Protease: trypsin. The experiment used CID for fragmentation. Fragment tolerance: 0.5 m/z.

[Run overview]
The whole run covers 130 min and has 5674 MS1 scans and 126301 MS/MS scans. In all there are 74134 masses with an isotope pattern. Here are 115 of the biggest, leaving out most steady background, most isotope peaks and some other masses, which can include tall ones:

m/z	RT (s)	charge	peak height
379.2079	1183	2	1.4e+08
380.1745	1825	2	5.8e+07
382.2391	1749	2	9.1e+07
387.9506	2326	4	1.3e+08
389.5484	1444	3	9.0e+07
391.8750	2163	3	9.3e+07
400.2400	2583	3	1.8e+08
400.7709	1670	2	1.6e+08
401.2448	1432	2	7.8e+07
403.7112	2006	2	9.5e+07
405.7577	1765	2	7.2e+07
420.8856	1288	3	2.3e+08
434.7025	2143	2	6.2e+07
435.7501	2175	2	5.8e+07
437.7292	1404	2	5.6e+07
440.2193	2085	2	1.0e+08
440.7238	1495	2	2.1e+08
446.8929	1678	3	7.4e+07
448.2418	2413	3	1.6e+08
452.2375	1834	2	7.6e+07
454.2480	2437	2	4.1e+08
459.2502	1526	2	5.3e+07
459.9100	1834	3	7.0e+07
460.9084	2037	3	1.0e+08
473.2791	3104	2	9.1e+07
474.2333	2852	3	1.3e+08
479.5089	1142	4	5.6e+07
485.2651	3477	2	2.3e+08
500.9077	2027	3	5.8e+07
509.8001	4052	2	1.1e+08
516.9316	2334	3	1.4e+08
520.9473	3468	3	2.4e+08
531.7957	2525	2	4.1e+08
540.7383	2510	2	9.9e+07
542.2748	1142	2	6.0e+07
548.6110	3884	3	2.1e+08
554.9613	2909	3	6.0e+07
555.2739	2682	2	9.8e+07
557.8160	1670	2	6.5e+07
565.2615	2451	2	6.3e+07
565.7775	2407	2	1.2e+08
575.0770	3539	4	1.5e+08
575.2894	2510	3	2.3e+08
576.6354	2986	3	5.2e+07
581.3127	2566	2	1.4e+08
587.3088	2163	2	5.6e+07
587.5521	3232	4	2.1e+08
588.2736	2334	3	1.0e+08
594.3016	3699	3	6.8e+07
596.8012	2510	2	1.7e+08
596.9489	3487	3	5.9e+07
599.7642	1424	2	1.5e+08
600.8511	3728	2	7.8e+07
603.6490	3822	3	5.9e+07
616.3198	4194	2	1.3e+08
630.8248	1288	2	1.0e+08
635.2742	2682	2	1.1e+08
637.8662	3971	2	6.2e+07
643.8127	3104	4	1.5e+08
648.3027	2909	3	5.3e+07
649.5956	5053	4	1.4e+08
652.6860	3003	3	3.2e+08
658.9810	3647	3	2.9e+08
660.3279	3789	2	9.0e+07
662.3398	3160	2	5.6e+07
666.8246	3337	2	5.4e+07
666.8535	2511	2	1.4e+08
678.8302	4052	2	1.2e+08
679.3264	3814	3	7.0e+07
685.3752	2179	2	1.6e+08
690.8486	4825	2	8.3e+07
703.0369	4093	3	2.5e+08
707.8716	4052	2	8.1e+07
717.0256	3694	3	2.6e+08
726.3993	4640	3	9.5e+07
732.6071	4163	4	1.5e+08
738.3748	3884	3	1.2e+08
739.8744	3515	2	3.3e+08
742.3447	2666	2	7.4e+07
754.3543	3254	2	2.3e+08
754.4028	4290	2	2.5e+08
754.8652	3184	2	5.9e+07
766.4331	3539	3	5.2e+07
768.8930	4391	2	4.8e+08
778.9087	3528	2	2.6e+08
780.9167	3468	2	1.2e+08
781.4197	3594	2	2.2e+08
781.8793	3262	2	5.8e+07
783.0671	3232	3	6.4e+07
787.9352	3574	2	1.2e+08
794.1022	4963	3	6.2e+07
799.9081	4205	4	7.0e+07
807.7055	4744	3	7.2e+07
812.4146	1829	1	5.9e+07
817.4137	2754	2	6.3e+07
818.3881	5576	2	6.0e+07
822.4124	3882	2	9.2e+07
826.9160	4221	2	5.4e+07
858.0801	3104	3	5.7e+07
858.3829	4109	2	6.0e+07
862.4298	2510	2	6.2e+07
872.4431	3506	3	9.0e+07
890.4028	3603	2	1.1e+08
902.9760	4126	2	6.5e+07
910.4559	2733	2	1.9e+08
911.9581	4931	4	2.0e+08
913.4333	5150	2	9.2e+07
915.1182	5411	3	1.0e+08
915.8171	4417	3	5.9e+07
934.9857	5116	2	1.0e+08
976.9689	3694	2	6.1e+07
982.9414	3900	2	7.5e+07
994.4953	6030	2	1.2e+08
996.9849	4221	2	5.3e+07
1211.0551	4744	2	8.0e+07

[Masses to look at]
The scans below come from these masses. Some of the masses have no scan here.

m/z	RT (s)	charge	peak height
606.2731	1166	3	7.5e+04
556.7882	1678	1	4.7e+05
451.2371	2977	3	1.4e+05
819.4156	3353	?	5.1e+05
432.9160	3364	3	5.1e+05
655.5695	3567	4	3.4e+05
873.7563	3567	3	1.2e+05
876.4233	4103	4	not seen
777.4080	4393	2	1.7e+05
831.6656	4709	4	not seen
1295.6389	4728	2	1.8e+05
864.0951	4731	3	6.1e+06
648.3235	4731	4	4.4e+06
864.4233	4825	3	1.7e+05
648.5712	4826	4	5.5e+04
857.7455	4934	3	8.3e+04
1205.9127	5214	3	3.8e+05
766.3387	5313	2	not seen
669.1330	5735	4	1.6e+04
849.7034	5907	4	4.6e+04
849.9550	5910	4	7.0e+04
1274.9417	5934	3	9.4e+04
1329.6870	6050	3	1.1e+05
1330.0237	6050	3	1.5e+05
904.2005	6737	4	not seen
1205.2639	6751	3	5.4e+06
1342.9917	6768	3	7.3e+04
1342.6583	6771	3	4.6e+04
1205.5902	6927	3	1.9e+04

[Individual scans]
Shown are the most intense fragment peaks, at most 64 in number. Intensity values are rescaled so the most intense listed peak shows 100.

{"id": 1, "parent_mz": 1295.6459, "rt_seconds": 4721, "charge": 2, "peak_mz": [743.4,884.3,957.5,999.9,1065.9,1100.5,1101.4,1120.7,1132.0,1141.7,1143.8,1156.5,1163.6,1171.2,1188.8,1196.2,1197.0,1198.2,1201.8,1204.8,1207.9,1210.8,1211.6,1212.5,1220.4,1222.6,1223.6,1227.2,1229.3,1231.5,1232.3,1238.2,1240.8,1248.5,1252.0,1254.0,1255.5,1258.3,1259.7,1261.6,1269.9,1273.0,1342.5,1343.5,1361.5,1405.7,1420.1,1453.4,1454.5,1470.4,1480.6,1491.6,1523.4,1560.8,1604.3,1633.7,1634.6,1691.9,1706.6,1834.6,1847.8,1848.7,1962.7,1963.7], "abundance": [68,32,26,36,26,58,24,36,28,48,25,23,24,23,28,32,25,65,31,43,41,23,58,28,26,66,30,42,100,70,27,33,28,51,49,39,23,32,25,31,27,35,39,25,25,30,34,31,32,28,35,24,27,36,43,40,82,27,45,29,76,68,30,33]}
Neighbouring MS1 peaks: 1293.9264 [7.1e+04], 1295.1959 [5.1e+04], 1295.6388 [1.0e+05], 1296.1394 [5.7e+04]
Peak labels: 743.4 [b6], 884.3 [y7], 957.5 [b8], 1065.9 [y17-H2O++], 1100.5 [y9], 1101.4 [y9 isotope], 1132.0 [y18++], 1196.2 [y19++], 1220.4 [a10], 1229.3 [y10], 1248.5 [b10], 1342.5 [y11], 1361.5 [b11], 1470.4 [y12], 1633.7 [y13], 1706.6 [b14], 1834.6 [b15], 1847.8 [y15], 1848.7 [y15 isotope], 1962.7 [y16], 1963.7 [y16 isotope]
Assignment: AKELWDTLYQLETDKFEFGEK, very strong

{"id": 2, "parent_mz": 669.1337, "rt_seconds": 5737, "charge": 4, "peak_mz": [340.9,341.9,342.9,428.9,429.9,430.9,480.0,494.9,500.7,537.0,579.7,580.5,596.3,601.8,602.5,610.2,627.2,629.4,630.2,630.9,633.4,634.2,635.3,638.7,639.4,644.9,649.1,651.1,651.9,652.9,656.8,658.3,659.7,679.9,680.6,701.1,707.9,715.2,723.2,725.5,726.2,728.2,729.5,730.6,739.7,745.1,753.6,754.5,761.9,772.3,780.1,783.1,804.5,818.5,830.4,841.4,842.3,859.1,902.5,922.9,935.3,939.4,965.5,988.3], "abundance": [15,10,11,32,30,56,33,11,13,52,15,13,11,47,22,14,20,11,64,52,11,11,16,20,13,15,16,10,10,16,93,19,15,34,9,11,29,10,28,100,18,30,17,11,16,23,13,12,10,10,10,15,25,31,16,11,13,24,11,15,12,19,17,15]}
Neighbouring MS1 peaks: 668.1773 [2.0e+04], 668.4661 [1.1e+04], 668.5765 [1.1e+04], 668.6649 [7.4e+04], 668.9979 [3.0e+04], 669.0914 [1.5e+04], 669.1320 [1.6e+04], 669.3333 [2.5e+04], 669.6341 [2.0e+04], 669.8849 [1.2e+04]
Peak labels: 480.0 [y8++], 630.2 [y11++], 679.9 [y12++], 707.9 [b12++], 818.5 [y14++]
Assignment: ELLLQTNLINYVTSIRPNIFVGR, strong

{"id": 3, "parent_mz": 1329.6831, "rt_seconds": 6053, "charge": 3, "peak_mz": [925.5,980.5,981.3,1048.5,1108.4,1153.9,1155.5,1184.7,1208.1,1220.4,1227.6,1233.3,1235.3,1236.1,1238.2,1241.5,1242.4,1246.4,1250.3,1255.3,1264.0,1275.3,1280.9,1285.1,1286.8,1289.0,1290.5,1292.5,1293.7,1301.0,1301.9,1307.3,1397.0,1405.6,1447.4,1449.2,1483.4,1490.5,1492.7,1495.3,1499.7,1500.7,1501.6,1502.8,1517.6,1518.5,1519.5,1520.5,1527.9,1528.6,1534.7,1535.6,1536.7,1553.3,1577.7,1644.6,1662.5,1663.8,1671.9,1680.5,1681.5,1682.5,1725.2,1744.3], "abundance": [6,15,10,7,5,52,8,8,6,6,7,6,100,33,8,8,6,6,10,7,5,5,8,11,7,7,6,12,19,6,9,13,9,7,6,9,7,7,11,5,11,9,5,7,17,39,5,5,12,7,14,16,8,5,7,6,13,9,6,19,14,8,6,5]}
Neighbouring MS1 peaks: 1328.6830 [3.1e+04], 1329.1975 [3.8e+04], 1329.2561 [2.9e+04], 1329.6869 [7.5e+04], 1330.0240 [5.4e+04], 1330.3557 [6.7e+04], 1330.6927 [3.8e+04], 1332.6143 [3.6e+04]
Peak labels: 980.5 [y10], 981.3 [y10 isotope], 1048.5 [y20++], 1108.4 [y11], 1153.9 [y22++], 1235.3 [y23++], 1292.5 [b13], 1449.2 [y27++], 1518.5 [b15], 1519.5 [b15 isotope], 1534.7 [y15], 1535.6 [y15 isotope], 1577.7 [y30++], 1671.9 [y32++]
Assignment: SWQTAASTVSASN[+0.9840]LIYPIFVTDVPDDVQPIASLPGVAR, moderate / SWQ[+0.9840]TAASTVSASNLIYPIFVTDVPDDVQPIASLPGVAR, very weak
The peaks do not settle the modification site.

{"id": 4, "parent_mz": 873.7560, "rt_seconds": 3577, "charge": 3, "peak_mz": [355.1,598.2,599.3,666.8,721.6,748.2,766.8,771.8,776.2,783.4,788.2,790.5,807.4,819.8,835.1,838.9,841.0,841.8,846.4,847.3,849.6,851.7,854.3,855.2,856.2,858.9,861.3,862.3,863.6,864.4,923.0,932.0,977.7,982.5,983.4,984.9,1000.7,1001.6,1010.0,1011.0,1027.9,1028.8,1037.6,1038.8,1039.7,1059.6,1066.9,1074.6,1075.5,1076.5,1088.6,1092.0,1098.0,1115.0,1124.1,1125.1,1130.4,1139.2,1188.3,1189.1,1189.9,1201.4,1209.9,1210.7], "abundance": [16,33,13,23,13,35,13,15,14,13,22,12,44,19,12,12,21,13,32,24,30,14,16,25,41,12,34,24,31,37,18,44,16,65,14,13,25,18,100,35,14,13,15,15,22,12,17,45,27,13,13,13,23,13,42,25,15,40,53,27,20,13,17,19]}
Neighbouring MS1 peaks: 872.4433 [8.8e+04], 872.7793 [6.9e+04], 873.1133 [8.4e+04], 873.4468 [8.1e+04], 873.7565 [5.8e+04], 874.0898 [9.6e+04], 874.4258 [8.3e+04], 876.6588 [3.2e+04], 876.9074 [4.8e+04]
Peak labels: 841.0 [y22+++], 863.6 [y14++], 932.0 [y15++], 982.5 [y16++], 1066.9 [b19++], 1074.6 [y18++], 1124.1 [b20++], 1139.2 [y19++]
Assignment: VTAAEALTHPYFESLRDTEDEPK, very strong

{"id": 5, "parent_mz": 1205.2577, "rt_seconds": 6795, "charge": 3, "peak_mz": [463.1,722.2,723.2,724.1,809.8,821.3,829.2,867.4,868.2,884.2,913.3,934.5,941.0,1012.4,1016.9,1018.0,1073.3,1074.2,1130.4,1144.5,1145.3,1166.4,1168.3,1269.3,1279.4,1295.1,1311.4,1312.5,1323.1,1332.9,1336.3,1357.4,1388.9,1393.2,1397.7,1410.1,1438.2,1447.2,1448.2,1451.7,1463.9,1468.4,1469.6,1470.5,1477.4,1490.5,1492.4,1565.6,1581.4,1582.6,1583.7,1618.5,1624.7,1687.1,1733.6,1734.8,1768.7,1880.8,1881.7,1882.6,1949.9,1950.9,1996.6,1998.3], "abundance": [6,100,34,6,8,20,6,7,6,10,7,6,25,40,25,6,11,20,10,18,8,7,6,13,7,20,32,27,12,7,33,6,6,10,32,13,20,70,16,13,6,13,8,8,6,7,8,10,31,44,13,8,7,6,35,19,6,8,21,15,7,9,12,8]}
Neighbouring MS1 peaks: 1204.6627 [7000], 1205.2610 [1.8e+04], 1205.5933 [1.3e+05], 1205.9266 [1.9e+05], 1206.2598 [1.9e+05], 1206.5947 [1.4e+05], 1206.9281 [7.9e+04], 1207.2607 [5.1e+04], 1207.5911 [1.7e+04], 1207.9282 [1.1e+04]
Peak labels: 722.2 [y5], 723.2 [y5 isotope], 809.8 [y13++], 821.3 [y6], 829.2 [b8], 867.4 [y14++], 884.2 [b16++], 934.5 [y7], 941.0 [b17++], 1016.9 [y16++], 1073.3 [y17++], 1130.4 [y18++], 1144.5 [y9], 1145.3 [y9 isotope], 1336.3 [y22++], 1393.2 [y23++], 1447.2 [b26++], 1468.4 [b14], 1469.6 [b14 isotope], 1565.6 [y26++], 1581.4 [b15], 1687.1 [y28++], 1733.6 [y14], 1734.8 [y14 isotope], 1880.8 [b17]
Assignment: AVAQDNTENPDLSIIWIDPDDFPLLVPYWEK, strong

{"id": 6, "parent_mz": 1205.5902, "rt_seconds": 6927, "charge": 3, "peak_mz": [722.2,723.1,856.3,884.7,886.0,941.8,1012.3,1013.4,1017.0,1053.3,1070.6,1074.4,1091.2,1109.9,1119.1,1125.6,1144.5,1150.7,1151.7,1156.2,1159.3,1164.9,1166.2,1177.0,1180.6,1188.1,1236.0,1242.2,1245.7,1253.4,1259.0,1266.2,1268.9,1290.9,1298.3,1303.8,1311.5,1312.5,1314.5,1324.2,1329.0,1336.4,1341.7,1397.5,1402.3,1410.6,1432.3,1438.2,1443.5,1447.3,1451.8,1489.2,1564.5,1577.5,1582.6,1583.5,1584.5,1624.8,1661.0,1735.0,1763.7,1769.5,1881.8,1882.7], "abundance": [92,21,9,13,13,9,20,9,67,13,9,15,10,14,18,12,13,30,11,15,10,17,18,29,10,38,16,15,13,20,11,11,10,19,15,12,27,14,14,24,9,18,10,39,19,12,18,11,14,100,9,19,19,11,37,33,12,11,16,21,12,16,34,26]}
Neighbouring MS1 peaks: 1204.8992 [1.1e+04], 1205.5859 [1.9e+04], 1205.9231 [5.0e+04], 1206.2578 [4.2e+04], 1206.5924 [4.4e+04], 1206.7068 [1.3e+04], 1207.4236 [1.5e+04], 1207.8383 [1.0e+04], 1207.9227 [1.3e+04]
Peak labels: 722.2 [y5], 723.1 [y5 isotope], 884.7 [b16++], 941.8 [b17++], 1017.0 [y16++], 1144.5 [y9], 1156.2 [b11], 1236.0 [b22++], 1336.4 [y22++], 1397.5 [b25++], 1438.2 [b26-H2O++], 1447.3 [b26++], 1577.5 [b28++], 1582.6 [b15], 1583.5 [b15 isotope], 1735.0 [b30++], 1881.8 [b17], 1882.7 [b17 isotope]
Assignment: AVAQDN[+0.9840]TENPDLSIIWIDPDDFPLLVPYWEK, very weak / AVAQDNTEN[+0.9840]PDLSIIWIDPDDFPLLVPYWEK, very weak / AVAQ[+0.9840]DNTENPDLSIIWIDPDDFPLLVPYWEK, very weak
The peaks do not settle the modification site.

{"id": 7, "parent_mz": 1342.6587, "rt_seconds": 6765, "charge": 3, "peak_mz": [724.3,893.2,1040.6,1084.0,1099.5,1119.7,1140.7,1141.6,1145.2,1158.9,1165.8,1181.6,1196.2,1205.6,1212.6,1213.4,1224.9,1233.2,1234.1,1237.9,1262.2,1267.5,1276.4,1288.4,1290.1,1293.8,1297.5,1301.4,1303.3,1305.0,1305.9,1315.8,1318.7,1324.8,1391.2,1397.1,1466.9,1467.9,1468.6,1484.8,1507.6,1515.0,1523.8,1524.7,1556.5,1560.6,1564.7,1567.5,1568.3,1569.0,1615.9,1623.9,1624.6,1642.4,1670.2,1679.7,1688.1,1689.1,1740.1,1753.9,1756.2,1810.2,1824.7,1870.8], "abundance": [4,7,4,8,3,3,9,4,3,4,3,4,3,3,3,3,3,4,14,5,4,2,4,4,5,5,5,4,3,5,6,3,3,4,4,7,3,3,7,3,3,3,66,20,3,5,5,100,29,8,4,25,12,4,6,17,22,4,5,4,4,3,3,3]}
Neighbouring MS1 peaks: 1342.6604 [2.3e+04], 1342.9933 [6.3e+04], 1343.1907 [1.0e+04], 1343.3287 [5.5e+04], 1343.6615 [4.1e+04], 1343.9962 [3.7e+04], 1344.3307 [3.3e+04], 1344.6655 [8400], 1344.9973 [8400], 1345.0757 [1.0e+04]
Peak labels: 1040.6 [y18++], 1084.0 [y19++], 1140.7 [y20++], 1205.6 [b10], 1290.1 [y23++], 1523.8 [y27++], 1560.6 [b13], 1567.5 [y28++], 1623.9 [y29++], 1679.7 [y30-NH3++], 1688.1 [y30++]
Assignment: EEDFMQLSPQELISVISNDSLNVEKEEVVFEAVMK, strong

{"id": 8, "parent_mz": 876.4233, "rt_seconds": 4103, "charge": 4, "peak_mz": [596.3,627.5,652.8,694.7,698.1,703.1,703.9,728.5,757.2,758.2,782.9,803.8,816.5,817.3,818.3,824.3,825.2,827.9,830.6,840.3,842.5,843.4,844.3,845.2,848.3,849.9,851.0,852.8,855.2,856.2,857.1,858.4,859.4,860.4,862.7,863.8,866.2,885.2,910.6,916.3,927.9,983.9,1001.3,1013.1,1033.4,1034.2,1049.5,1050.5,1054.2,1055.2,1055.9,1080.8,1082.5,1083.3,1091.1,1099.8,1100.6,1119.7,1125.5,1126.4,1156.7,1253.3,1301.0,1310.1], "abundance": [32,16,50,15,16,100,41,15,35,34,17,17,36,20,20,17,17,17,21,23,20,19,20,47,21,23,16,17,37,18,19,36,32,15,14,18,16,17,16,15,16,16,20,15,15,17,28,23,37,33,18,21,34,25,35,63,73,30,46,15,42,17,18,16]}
Peak labels: 596.3 [b10++], 652.8 [b11++], 703.1 [b12++], 757.2 [y6], 885.2 [y7], 927.9 [y16++], 1049.5 [y18++], 1054.2 [b9], 1082.5 [y28+++], 1099.8 [y19++], 1100.6 [b19++], 1125.5 [y29+++], 1156.7 [y20++ or y10]
Assignment: KEGSSHNWQHITDQIGMFCFTGLKPEQVER, very strong

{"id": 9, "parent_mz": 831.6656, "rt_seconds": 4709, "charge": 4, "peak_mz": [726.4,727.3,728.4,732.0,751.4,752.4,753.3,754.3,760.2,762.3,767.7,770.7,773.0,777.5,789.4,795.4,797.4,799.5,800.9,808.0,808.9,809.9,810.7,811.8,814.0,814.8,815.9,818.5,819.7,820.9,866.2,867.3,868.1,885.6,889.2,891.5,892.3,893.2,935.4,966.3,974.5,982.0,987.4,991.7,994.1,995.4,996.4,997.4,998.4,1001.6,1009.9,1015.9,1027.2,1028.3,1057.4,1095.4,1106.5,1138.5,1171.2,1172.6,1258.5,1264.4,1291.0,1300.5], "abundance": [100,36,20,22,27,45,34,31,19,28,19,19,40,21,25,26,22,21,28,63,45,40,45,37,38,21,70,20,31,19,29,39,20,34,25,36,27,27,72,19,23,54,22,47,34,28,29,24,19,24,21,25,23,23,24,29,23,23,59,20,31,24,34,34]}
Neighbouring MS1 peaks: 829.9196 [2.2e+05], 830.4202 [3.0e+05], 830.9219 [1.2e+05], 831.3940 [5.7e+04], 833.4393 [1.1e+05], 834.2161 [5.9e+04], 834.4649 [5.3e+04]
Peak labels: 726.4 [y7], 727.3 [y7 isotope], 797.4 [y8], 867.3 [b16++], 974.5 [b18++], 1106.5 [b20++], 1171.2 [b21++], 1264.4 [b22++]
Assignment: MIMTNPIATGKDPTFDTITYEWAPPGVTQK, strong

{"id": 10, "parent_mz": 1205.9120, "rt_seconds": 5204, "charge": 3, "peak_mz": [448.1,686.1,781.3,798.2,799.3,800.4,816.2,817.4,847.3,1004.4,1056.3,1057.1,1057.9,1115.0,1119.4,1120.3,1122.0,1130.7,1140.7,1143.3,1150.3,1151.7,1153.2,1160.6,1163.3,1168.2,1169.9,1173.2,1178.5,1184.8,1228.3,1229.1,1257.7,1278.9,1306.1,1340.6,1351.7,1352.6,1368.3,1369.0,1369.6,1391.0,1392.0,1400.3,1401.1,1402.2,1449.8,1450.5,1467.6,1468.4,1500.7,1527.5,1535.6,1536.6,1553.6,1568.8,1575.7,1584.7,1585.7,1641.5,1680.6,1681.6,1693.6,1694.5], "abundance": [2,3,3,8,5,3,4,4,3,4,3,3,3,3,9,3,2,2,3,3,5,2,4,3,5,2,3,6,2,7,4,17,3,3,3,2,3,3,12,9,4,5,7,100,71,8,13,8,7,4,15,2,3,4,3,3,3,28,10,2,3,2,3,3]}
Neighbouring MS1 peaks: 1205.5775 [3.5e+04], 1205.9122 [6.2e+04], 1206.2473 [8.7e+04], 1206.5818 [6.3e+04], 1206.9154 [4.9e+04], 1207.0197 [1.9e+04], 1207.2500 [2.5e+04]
Peak labels: 448.1 [b4], 798.2 [b8-H2O], 799.3 [b8-H2O isotope], 1119.4 [y9], 1120.3 [y9 isotope], 1184.8 [b22++], 1229.1 [y21++], 1351.7 [b13-H2O], 1352.6 [b13-H2O isotope], 1369.6 [b13], 1400.3 [y24++], 1449.8 [y25++], 1500.7 [y26++], 1568.8 [b29++], 1584.7 [y28++]
Assignment: IGYNPATVPFVPISGWHGDN[+0.9840]MLEPSPNM[+15.9949]PWFK, very weak / IGYN[+0.9840]PATVPFVPISGWHGDNMLEPSPNM[+15.9949]PWFK, very weak / IGYNPATVPFVPISGWHGDNMLEPSPNM[+15.9949]PWFK via the M+1 peak, very weak

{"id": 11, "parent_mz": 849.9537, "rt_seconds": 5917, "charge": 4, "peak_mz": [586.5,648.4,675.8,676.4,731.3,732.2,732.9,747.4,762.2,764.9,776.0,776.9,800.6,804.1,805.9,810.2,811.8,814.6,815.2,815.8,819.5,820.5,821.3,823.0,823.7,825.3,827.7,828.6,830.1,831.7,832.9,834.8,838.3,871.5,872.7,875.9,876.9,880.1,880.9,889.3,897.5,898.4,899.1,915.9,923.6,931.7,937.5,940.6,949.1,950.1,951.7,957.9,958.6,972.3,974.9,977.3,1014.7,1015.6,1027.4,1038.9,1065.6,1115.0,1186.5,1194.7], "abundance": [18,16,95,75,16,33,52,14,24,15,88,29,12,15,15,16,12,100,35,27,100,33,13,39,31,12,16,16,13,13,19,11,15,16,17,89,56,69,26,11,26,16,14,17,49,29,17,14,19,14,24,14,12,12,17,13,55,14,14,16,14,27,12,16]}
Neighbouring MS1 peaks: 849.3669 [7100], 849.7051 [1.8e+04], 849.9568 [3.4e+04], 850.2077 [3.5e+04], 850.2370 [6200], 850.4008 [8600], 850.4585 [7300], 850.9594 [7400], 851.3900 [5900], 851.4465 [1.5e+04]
Peak labels: 586.5 [y6], 776.0 [y15++], 814.6 [b16-H2O++], 819.5 [y16++], 823.7 [b16++], 875.9 [y17++], 880.1 [b17++], 897.5 [b9], 898.4 [b9 isotope], 923.6 [b18++], 1014.7 [b20-H2O++], 1065.6 [b11-NH3]
Assignment: WGIVSAGLIANDFTTVLSSLPSSEHQVVAVAAR via the M+1 peak, strong

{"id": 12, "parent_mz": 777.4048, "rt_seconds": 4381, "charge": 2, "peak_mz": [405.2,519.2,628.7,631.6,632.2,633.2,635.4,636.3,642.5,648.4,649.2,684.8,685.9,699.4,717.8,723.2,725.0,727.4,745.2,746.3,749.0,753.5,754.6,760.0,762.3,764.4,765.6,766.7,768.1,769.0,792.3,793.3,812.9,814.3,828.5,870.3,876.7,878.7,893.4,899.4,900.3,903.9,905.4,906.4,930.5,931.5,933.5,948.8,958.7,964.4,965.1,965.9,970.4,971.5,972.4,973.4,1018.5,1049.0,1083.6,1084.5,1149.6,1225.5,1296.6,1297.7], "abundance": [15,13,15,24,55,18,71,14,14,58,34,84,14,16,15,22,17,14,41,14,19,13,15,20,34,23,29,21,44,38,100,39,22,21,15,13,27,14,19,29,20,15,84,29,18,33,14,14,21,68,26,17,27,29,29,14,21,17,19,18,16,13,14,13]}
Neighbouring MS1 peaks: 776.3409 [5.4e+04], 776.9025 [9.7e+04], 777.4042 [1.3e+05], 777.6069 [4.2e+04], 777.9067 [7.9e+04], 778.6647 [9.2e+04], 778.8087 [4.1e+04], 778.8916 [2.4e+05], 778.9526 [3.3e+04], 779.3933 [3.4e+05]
Peak labels: 405.2 [b3], 519.2 [b4-NH3], 632.2 [b5-NH3], 633.2 [b5-NH3 isotope], 745.2 [b6-NH3], 746.3 [b6-NH3 isotope], 762.3 [b6], 768.1 [parent-H2O++], 792.3 [y8], 793.3 [y8 isotope], 905.4 [y9], 906.4 [y9 isotope], 1018.5 [y10], 1149.6 [y11], 1296.6 [y12], 1297.7 [y12 isotope]
Assignment: QEFMILPVGASSFK, strong

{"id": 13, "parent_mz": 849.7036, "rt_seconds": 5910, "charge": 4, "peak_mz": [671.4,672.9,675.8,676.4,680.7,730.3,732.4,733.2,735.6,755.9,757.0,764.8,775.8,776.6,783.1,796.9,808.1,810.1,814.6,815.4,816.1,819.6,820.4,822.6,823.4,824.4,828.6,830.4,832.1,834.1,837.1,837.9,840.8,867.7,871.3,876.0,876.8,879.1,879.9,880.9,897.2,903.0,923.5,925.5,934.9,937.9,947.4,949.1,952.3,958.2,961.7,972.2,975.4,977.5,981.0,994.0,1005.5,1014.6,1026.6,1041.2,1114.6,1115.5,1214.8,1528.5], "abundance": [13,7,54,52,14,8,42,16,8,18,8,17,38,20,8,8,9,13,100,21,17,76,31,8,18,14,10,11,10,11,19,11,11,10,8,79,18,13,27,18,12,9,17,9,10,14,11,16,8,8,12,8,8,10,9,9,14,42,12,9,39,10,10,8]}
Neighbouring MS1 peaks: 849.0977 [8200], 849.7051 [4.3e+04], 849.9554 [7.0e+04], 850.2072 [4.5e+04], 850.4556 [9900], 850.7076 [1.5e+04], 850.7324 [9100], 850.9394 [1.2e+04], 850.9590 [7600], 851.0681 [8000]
Peak labels: 671.4 [b7], 672.9 [b13++], 675.8 [y13++], 732.4 [y14++], 775.8 [y15++], 814.6 [b16-H2O++], 819.6 [y16++], 823.4 [b16++], 834.1 [y24+++], 876.0 [y17++], 879.9 [b17++], 923.5 [b18++], 925.5 [y18++], 952.3 [y28+++], 958.2 [b19-H2O++], 1026.6 [y20++], 1214.8 [y23++ or b24-H2O++]
Assignment: WGIVSAGLIANDFTTVLSSLPSSEHQVVAVAAR, strong

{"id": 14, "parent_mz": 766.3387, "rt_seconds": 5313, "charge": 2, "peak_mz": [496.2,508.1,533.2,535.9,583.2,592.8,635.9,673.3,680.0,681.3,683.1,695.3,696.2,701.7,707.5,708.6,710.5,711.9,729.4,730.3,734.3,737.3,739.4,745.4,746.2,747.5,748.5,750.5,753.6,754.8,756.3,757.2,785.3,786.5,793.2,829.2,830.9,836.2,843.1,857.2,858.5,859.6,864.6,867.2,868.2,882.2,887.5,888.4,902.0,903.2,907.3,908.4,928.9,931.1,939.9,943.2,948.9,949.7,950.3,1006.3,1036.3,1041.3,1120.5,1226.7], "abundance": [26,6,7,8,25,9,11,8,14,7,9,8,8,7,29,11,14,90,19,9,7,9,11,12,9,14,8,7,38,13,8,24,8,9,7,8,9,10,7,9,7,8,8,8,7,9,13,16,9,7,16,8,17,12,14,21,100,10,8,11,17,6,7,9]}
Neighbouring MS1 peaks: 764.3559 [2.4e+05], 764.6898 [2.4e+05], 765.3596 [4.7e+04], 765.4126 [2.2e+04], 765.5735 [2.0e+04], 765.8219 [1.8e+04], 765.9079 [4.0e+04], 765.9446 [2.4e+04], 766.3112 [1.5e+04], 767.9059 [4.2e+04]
Peak labels: 496.2 [y4], 583.2 [y5], 696.2 [y6], 701.7 [y11++], 757.2 [parent-H2O++], 836.2 [b6], 882.2 [y7], 1036.3 [b8]
Assignment: [+42.0106]-SDFEEWISGTYR, strong

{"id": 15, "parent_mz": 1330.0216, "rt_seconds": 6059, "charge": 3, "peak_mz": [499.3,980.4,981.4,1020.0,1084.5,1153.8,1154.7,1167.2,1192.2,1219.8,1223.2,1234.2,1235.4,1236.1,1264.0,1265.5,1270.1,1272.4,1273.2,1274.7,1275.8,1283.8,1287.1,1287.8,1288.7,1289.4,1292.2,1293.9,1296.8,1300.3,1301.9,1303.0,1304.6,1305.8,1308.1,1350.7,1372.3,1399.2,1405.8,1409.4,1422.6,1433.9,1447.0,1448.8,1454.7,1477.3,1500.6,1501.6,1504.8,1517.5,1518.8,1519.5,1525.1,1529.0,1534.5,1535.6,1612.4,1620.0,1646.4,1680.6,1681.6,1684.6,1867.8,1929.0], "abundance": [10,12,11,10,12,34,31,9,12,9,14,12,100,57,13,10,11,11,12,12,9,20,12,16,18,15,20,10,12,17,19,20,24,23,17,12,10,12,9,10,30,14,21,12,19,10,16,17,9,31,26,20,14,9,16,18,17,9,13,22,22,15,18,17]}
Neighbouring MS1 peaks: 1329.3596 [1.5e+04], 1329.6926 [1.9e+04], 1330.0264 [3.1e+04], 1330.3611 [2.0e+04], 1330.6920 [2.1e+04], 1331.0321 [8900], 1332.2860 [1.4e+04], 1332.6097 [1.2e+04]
Peak labels: 499.3 [y5], 980.4 [y10], 1020.0 [b19++], 1153.8 [y22++], 1235.4 [y23++], 1292.2 [y24++ or b13], 1304.6 [y13-H2O], 1305.8 [y13-H2O isotope], 1405.8 [y26++], 1500.6 [b15-H2O], 1501.6 [b15-NH3], 1517.5 [y15-NH3], 1534.5 [y15], 1535.6 [y15 isotope]
Assignment: SWQTAASTVSASN[+0.9840]LIYPIFVTDVPDDVQPIASLPGVAR via the M+1 peak, weak

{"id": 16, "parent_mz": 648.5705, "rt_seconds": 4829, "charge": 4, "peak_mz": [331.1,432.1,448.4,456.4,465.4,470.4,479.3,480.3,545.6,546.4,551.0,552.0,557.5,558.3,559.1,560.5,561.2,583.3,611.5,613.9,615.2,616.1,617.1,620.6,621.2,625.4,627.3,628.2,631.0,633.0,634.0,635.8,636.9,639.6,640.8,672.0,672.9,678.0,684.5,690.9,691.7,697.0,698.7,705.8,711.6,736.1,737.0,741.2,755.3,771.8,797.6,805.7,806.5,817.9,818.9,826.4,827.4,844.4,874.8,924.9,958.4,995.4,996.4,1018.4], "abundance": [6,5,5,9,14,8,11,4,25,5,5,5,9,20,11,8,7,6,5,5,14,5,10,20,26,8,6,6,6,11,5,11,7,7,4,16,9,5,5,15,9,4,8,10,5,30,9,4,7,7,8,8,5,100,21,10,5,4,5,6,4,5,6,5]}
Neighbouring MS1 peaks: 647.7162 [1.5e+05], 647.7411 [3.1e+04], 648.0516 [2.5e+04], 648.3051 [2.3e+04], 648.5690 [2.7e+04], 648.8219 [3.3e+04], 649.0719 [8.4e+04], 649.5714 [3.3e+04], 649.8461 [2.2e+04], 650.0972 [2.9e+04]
Peak labels: 479.3 [b8++], 615.2 [y10++], 625.4 [b10++], 672.0 [y11++], 736.1 [y12++], 817.9 [y13++], 826.4 [b7-H2O], 844.4 [b7]
Assignment: AKELWDTLYQ[+0.9840]LETDKFEFGEK, strong

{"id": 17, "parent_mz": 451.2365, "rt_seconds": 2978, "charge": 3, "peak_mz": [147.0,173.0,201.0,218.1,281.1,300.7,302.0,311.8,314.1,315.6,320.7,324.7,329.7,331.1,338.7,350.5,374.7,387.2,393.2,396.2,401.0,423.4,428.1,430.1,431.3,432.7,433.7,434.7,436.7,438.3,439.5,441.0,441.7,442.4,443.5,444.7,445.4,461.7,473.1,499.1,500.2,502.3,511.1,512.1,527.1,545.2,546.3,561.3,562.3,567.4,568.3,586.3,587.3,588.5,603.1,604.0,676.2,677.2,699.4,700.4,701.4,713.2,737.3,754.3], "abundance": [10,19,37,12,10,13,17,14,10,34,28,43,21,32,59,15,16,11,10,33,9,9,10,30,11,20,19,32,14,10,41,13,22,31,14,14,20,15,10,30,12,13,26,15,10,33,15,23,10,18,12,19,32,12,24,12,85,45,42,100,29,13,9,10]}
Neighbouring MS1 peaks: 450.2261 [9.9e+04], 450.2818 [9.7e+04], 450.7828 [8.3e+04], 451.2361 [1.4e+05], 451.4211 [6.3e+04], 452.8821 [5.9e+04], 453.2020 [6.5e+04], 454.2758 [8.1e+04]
Peak labels: 147.0 [y1], 218.1 [y2], 314.1 [y3-NH3], 329.7 [b6-H2O++ or y6-H2O++], 331.1 [y3], 338.7 [b6++ or y6++], 396.2 [b7++], 430.1 [y4 or a4], 461.7 [b8++], 511.1 [b9++], 527.1 [b5-H2O], 545.2 [b5], 546.3 [b5 isotope], 561.3 [y5], 562.3 [y5 isotope], 603.1 [b11++ or y11-H2O++], 676.2 [b6 or y6]
Assignment: KLTDSMDMVLAK, very strong

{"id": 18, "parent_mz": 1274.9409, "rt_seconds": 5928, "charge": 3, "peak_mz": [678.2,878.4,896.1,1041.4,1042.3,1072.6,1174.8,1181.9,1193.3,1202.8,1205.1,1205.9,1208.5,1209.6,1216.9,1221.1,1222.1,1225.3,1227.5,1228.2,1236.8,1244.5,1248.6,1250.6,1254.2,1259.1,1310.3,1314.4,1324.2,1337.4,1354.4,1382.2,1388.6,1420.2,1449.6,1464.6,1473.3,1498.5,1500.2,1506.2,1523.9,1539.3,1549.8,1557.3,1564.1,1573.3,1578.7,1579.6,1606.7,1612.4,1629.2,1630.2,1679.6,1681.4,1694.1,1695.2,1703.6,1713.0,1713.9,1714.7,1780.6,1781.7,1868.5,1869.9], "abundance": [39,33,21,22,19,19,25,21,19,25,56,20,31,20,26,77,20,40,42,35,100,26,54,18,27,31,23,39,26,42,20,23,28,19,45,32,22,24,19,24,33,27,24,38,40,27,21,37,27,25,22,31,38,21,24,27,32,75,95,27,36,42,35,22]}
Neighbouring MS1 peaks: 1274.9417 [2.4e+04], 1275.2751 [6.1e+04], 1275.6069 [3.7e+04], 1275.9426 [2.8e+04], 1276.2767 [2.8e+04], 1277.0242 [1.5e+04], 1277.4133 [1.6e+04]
Peak labels: 678.2 [y6], 878.4 [y8], 1041.4 [y9], 1072.6 [b19++], 1236.8 [y32+++], 1244.5 [b22-NH3++ or b22-H2O++], 1310.3 [b23++], 1324.2 [y22++], 1388.6 [b13], 1449.6 [y12], 1464.6 [y25++], 1473.3 [b25++], 1500.2 [y26++], 1523.9 [b26++], 1573.3 [b27++], 1578.7 [y13], 1630.2 [b28++], 1679.6 [y14], 1694.1 [b29-H2O++], 1703.6 [b29++], 1713.0 [y30++]
Assignment: N[+0.9840]PWPNVDAHSGVLLQYYGMTEMNYYTVLFGVSR, weak / NPWPN[+0.9840]VDAHSGVLLQYYGMTEMNYYTVLFGVSR, very weak / NPWPNVDAHSGVLLQYYGMTEMNYYTVLFGVSR via the M+1 peak, very weak

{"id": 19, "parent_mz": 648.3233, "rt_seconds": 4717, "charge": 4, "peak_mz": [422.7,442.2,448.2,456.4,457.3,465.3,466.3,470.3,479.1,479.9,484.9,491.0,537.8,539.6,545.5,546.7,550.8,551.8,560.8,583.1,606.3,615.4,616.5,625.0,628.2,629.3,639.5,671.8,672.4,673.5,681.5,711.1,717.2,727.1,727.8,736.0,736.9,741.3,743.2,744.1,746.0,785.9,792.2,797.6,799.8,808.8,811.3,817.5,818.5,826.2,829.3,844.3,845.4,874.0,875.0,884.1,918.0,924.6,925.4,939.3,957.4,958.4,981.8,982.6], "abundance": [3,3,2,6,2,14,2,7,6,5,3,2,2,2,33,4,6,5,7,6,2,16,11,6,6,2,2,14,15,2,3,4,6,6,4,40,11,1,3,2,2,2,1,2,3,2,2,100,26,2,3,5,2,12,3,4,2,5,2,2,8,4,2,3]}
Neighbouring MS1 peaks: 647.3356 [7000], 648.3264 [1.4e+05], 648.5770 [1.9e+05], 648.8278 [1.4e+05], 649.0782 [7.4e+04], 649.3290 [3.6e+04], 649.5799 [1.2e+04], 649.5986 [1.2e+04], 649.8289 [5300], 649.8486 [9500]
Against scan 16, the neutral mass is about 0.99 Da lighter. Shared peaks include scan 16's b7, y10++, y11++, y12++ and y13++.
Peak labels: 442.2 [b4], 545.5 [y13+++], 615.4 [y10++], 628.2 [b5], 629.3 [b5 isotope], 671.8 [y11++], 736.0 [y12++], 743.2 [b6], 817.5 [y13++], 844.3 [b7], 845.4 [b7 isotope], 874.0 [y14++], 957.4 [b8], 958.4 [b8 isotope]
Assignment: AKELWDTLYQLETDKFEFGEK, very strong

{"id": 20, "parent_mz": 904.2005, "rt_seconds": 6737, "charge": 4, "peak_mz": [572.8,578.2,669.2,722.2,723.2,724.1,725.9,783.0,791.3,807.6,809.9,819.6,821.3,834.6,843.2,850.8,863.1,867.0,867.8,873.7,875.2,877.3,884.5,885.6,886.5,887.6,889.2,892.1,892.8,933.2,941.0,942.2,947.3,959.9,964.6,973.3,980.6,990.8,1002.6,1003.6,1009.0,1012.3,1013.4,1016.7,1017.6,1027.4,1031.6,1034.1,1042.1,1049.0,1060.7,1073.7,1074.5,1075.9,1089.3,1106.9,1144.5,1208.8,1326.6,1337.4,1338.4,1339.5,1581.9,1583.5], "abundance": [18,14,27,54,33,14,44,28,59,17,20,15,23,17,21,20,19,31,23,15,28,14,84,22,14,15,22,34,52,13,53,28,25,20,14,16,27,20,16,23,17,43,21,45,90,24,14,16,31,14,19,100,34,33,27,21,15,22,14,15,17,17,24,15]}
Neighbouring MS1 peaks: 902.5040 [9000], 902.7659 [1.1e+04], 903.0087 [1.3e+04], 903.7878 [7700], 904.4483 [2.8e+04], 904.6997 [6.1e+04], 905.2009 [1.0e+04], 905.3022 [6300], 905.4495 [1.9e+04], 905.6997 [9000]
Same neutral mass as scan 5, in a different charge state. The peaks in common include scan 5's b15, b16++, b17++, y5, y6, y9, y13++ and y17++.
Peak labels: 722.2 [y5], 723.2 [y5 isotope], 791.3 [b15++], 809.9 [y13++], 821.3 [y6], 884.5 [b16++], 941.0 [b17++], 1073.7 [y17++], 1144.5 [y9], 1581.9 [b15]
Assignment: AVAQDNTENPDLSIIWIDPDDFPLLVPYWEK, weak

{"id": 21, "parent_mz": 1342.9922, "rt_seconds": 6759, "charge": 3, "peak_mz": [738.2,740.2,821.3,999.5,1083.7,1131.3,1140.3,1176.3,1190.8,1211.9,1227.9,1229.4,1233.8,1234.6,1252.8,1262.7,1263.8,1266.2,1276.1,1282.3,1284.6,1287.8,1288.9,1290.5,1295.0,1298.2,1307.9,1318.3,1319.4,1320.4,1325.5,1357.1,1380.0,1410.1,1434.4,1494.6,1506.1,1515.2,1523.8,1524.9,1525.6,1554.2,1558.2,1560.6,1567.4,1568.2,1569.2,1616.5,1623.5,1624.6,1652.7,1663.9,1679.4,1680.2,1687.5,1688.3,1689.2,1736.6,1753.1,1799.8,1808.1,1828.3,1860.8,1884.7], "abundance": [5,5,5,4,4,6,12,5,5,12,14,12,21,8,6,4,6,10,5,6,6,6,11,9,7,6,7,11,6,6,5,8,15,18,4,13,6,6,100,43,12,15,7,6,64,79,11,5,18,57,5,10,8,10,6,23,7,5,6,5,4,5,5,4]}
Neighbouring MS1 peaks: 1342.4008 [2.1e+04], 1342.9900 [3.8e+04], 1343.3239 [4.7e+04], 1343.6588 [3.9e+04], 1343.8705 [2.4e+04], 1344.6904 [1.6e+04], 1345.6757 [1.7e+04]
Peak labels: 1233.8 [y22++], 1290.5 [y23++], 1523.8 [y27++], 1560.6 [b13], 1567.4 [y28++], 1688.3 [y30++], 1884.7 [y33++]
Assignment: EEDFMQLSPQELISVISNDSLNVEKEEVVFEAVMK via the M+1 peak, weak / EEDFMQ[+0.9840]LSPQELISVISNDSLNVEKEEVVFEAVMK, very weak

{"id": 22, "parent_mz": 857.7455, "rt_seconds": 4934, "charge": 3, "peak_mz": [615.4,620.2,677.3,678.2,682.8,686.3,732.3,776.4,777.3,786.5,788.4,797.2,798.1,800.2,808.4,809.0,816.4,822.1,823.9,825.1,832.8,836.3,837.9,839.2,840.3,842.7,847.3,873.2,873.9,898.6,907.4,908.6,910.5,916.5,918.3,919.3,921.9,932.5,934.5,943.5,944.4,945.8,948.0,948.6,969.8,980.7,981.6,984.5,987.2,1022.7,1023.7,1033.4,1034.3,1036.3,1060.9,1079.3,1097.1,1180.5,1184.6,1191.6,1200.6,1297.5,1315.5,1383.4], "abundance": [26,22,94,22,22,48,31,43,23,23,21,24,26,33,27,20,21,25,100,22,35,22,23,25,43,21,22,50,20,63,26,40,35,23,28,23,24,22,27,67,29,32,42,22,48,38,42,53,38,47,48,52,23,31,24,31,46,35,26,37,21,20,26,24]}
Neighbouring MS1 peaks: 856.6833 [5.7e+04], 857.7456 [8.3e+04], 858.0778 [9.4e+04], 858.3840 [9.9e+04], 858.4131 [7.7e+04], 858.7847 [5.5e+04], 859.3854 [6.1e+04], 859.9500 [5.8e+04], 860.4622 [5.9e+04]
Peak labels: 620.2 [y5], 677.3 [y6], 678.2 [y6 isotope], 686.3 [b6 or y12++], 776.4 [y7], 777.3 [y7 isotope], 788.4 [b15-H2O++], 797.2 [b15++], 808.4 [y15++], 823.9 [b16-H2O++], 832.8 [b16++], 898.6 [b17++], 907.4 [y8], 943.5 [y18++], 948.0 [b18++], 1079.3 [y10], 1097.1 [b21++], 1200.6 [b12]
Assignment: LMLQSISPSDAGEYTAMVGQLECK, strong

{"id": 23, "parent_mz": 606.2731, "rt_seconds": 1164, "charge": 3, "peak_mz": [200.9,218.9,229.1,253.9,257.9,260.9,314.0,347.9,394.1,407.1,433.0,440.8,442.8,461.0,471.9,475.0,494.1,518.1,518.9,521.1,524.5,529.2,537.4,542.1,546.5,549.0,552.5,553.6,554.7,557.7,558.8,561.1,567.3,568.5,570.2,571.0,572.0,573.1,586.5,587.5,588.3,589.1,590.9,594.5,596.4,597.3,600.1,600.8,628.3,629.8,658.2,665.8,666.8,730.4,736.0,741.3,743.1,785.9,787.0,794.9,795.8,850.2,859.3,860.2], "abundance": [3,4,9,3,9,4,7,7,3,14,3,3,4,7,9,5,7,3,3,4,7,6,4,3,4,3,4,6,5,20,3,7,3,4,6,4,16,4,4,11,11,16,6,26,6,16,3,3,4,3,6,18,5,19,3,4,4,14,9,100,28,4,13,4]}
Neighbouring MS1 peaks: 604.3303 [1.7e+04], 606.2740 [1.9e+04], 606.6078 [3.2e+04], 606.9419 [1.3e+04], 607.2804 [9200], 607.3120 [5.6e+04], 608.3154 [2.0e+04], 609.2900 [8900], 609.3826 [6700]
Peak labels: 200.9 [a2], 229.1 [b2], 471.9 [y10++], 529.2 [y11++], 557.7 [y12++], 561.1 [y6], 665.8 [y14++], 730.4 [y15++], 794.9 [y16++], 859.3 [y17++]
Assignment: VEEEDTGDRPGASGAGNR, very strong

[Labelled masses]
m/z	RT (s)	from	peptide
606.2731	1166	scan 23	VEEEDTGDRPGASGAGNR
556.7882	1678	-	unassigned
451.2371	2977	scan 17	KLTDSMDMVLAK
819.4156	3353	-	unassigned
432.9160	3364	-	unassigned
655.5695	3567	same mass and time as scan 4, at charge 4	VTAAEALTHPYFESLRDTEDEPK
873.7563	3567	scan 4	VTAAEALTHPYFESLRDTEDEPK
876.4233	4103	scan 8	KEGSSHNWQHITDQIGMFCFTGLKPEQVER
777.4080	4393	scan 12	QEFMILPVGASSFK
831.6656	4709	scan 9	MIMTNPIATGKDPTFDTITYEWAPPGVTQK
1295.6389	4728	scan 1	AKELWDTLYQLETDKFEFGEK
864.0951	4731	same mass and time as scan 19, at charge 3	AKELWDTLYQLETDKFEFGEK
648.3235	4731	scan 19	AKELWDTLYQLETDKFEFGEK
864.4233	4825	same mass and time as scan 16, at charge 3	AKELWDTLYQ[+0.9840]LETDKFEFGEK
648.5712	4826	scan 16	AKELWDTLYQ[+0.9840]LETDKFEFGEK
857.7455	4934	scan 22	LMLQSISPSDAGEYTAMVGQLECK
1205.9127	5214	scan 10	IGYNPATVPFVPISGWHGDN[+0.9840]MLEPSPNM[+15.9949]PWFK (only a guess)
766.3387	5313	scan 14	[+42.0106]-SDFEEWISGTYR
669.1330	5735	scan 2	ELLLQTNLINYVTSIRPNIFVGR
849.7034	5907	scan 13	WGIVSAGLIANDFTTVLSSLPSSEHQVVAVAAR
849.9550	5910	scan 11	WGIVSAGLIANDFTTVLSSLPSSEHQVVAVAAR via the M+1 peak
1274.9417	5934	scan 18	N[+0.9840]PWPNVDAHSGVLLQYYGMTEMNYYTVLFGVSR (modification uncertain)
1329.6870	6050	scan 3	SWQTAASTVSASN[+0.9840]LIYPIFVTDVPDDVQPIASLPGVAR (uncertain)
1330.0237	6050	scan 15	SWQTAASTVSASN[+0.9840]LIYPIFVTDVPDDVQPIASLPGVAR via the M+1 peak (uncertain)
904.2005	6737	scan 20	AVAQDNTENPDLSIIWIDPDDFPLLVPYWEK (uncertain)
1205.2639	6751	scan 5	AVAQDNTENPDLSIIWIDPDDFPLLVPYWEK
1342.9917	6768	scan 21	EEDFMQLSPQELISVISNDSLNVEKEEVVFEAVMK via the M+1 peak (uncertain)
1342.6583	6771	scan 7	EEDFMQLSPQELISVISNDSLNVEKEEVVFEAVMK
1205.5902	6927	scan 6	AVAQDN[+0.9840]TENPDLSIIWIDPDDFPLLVPYWEK (only a guess)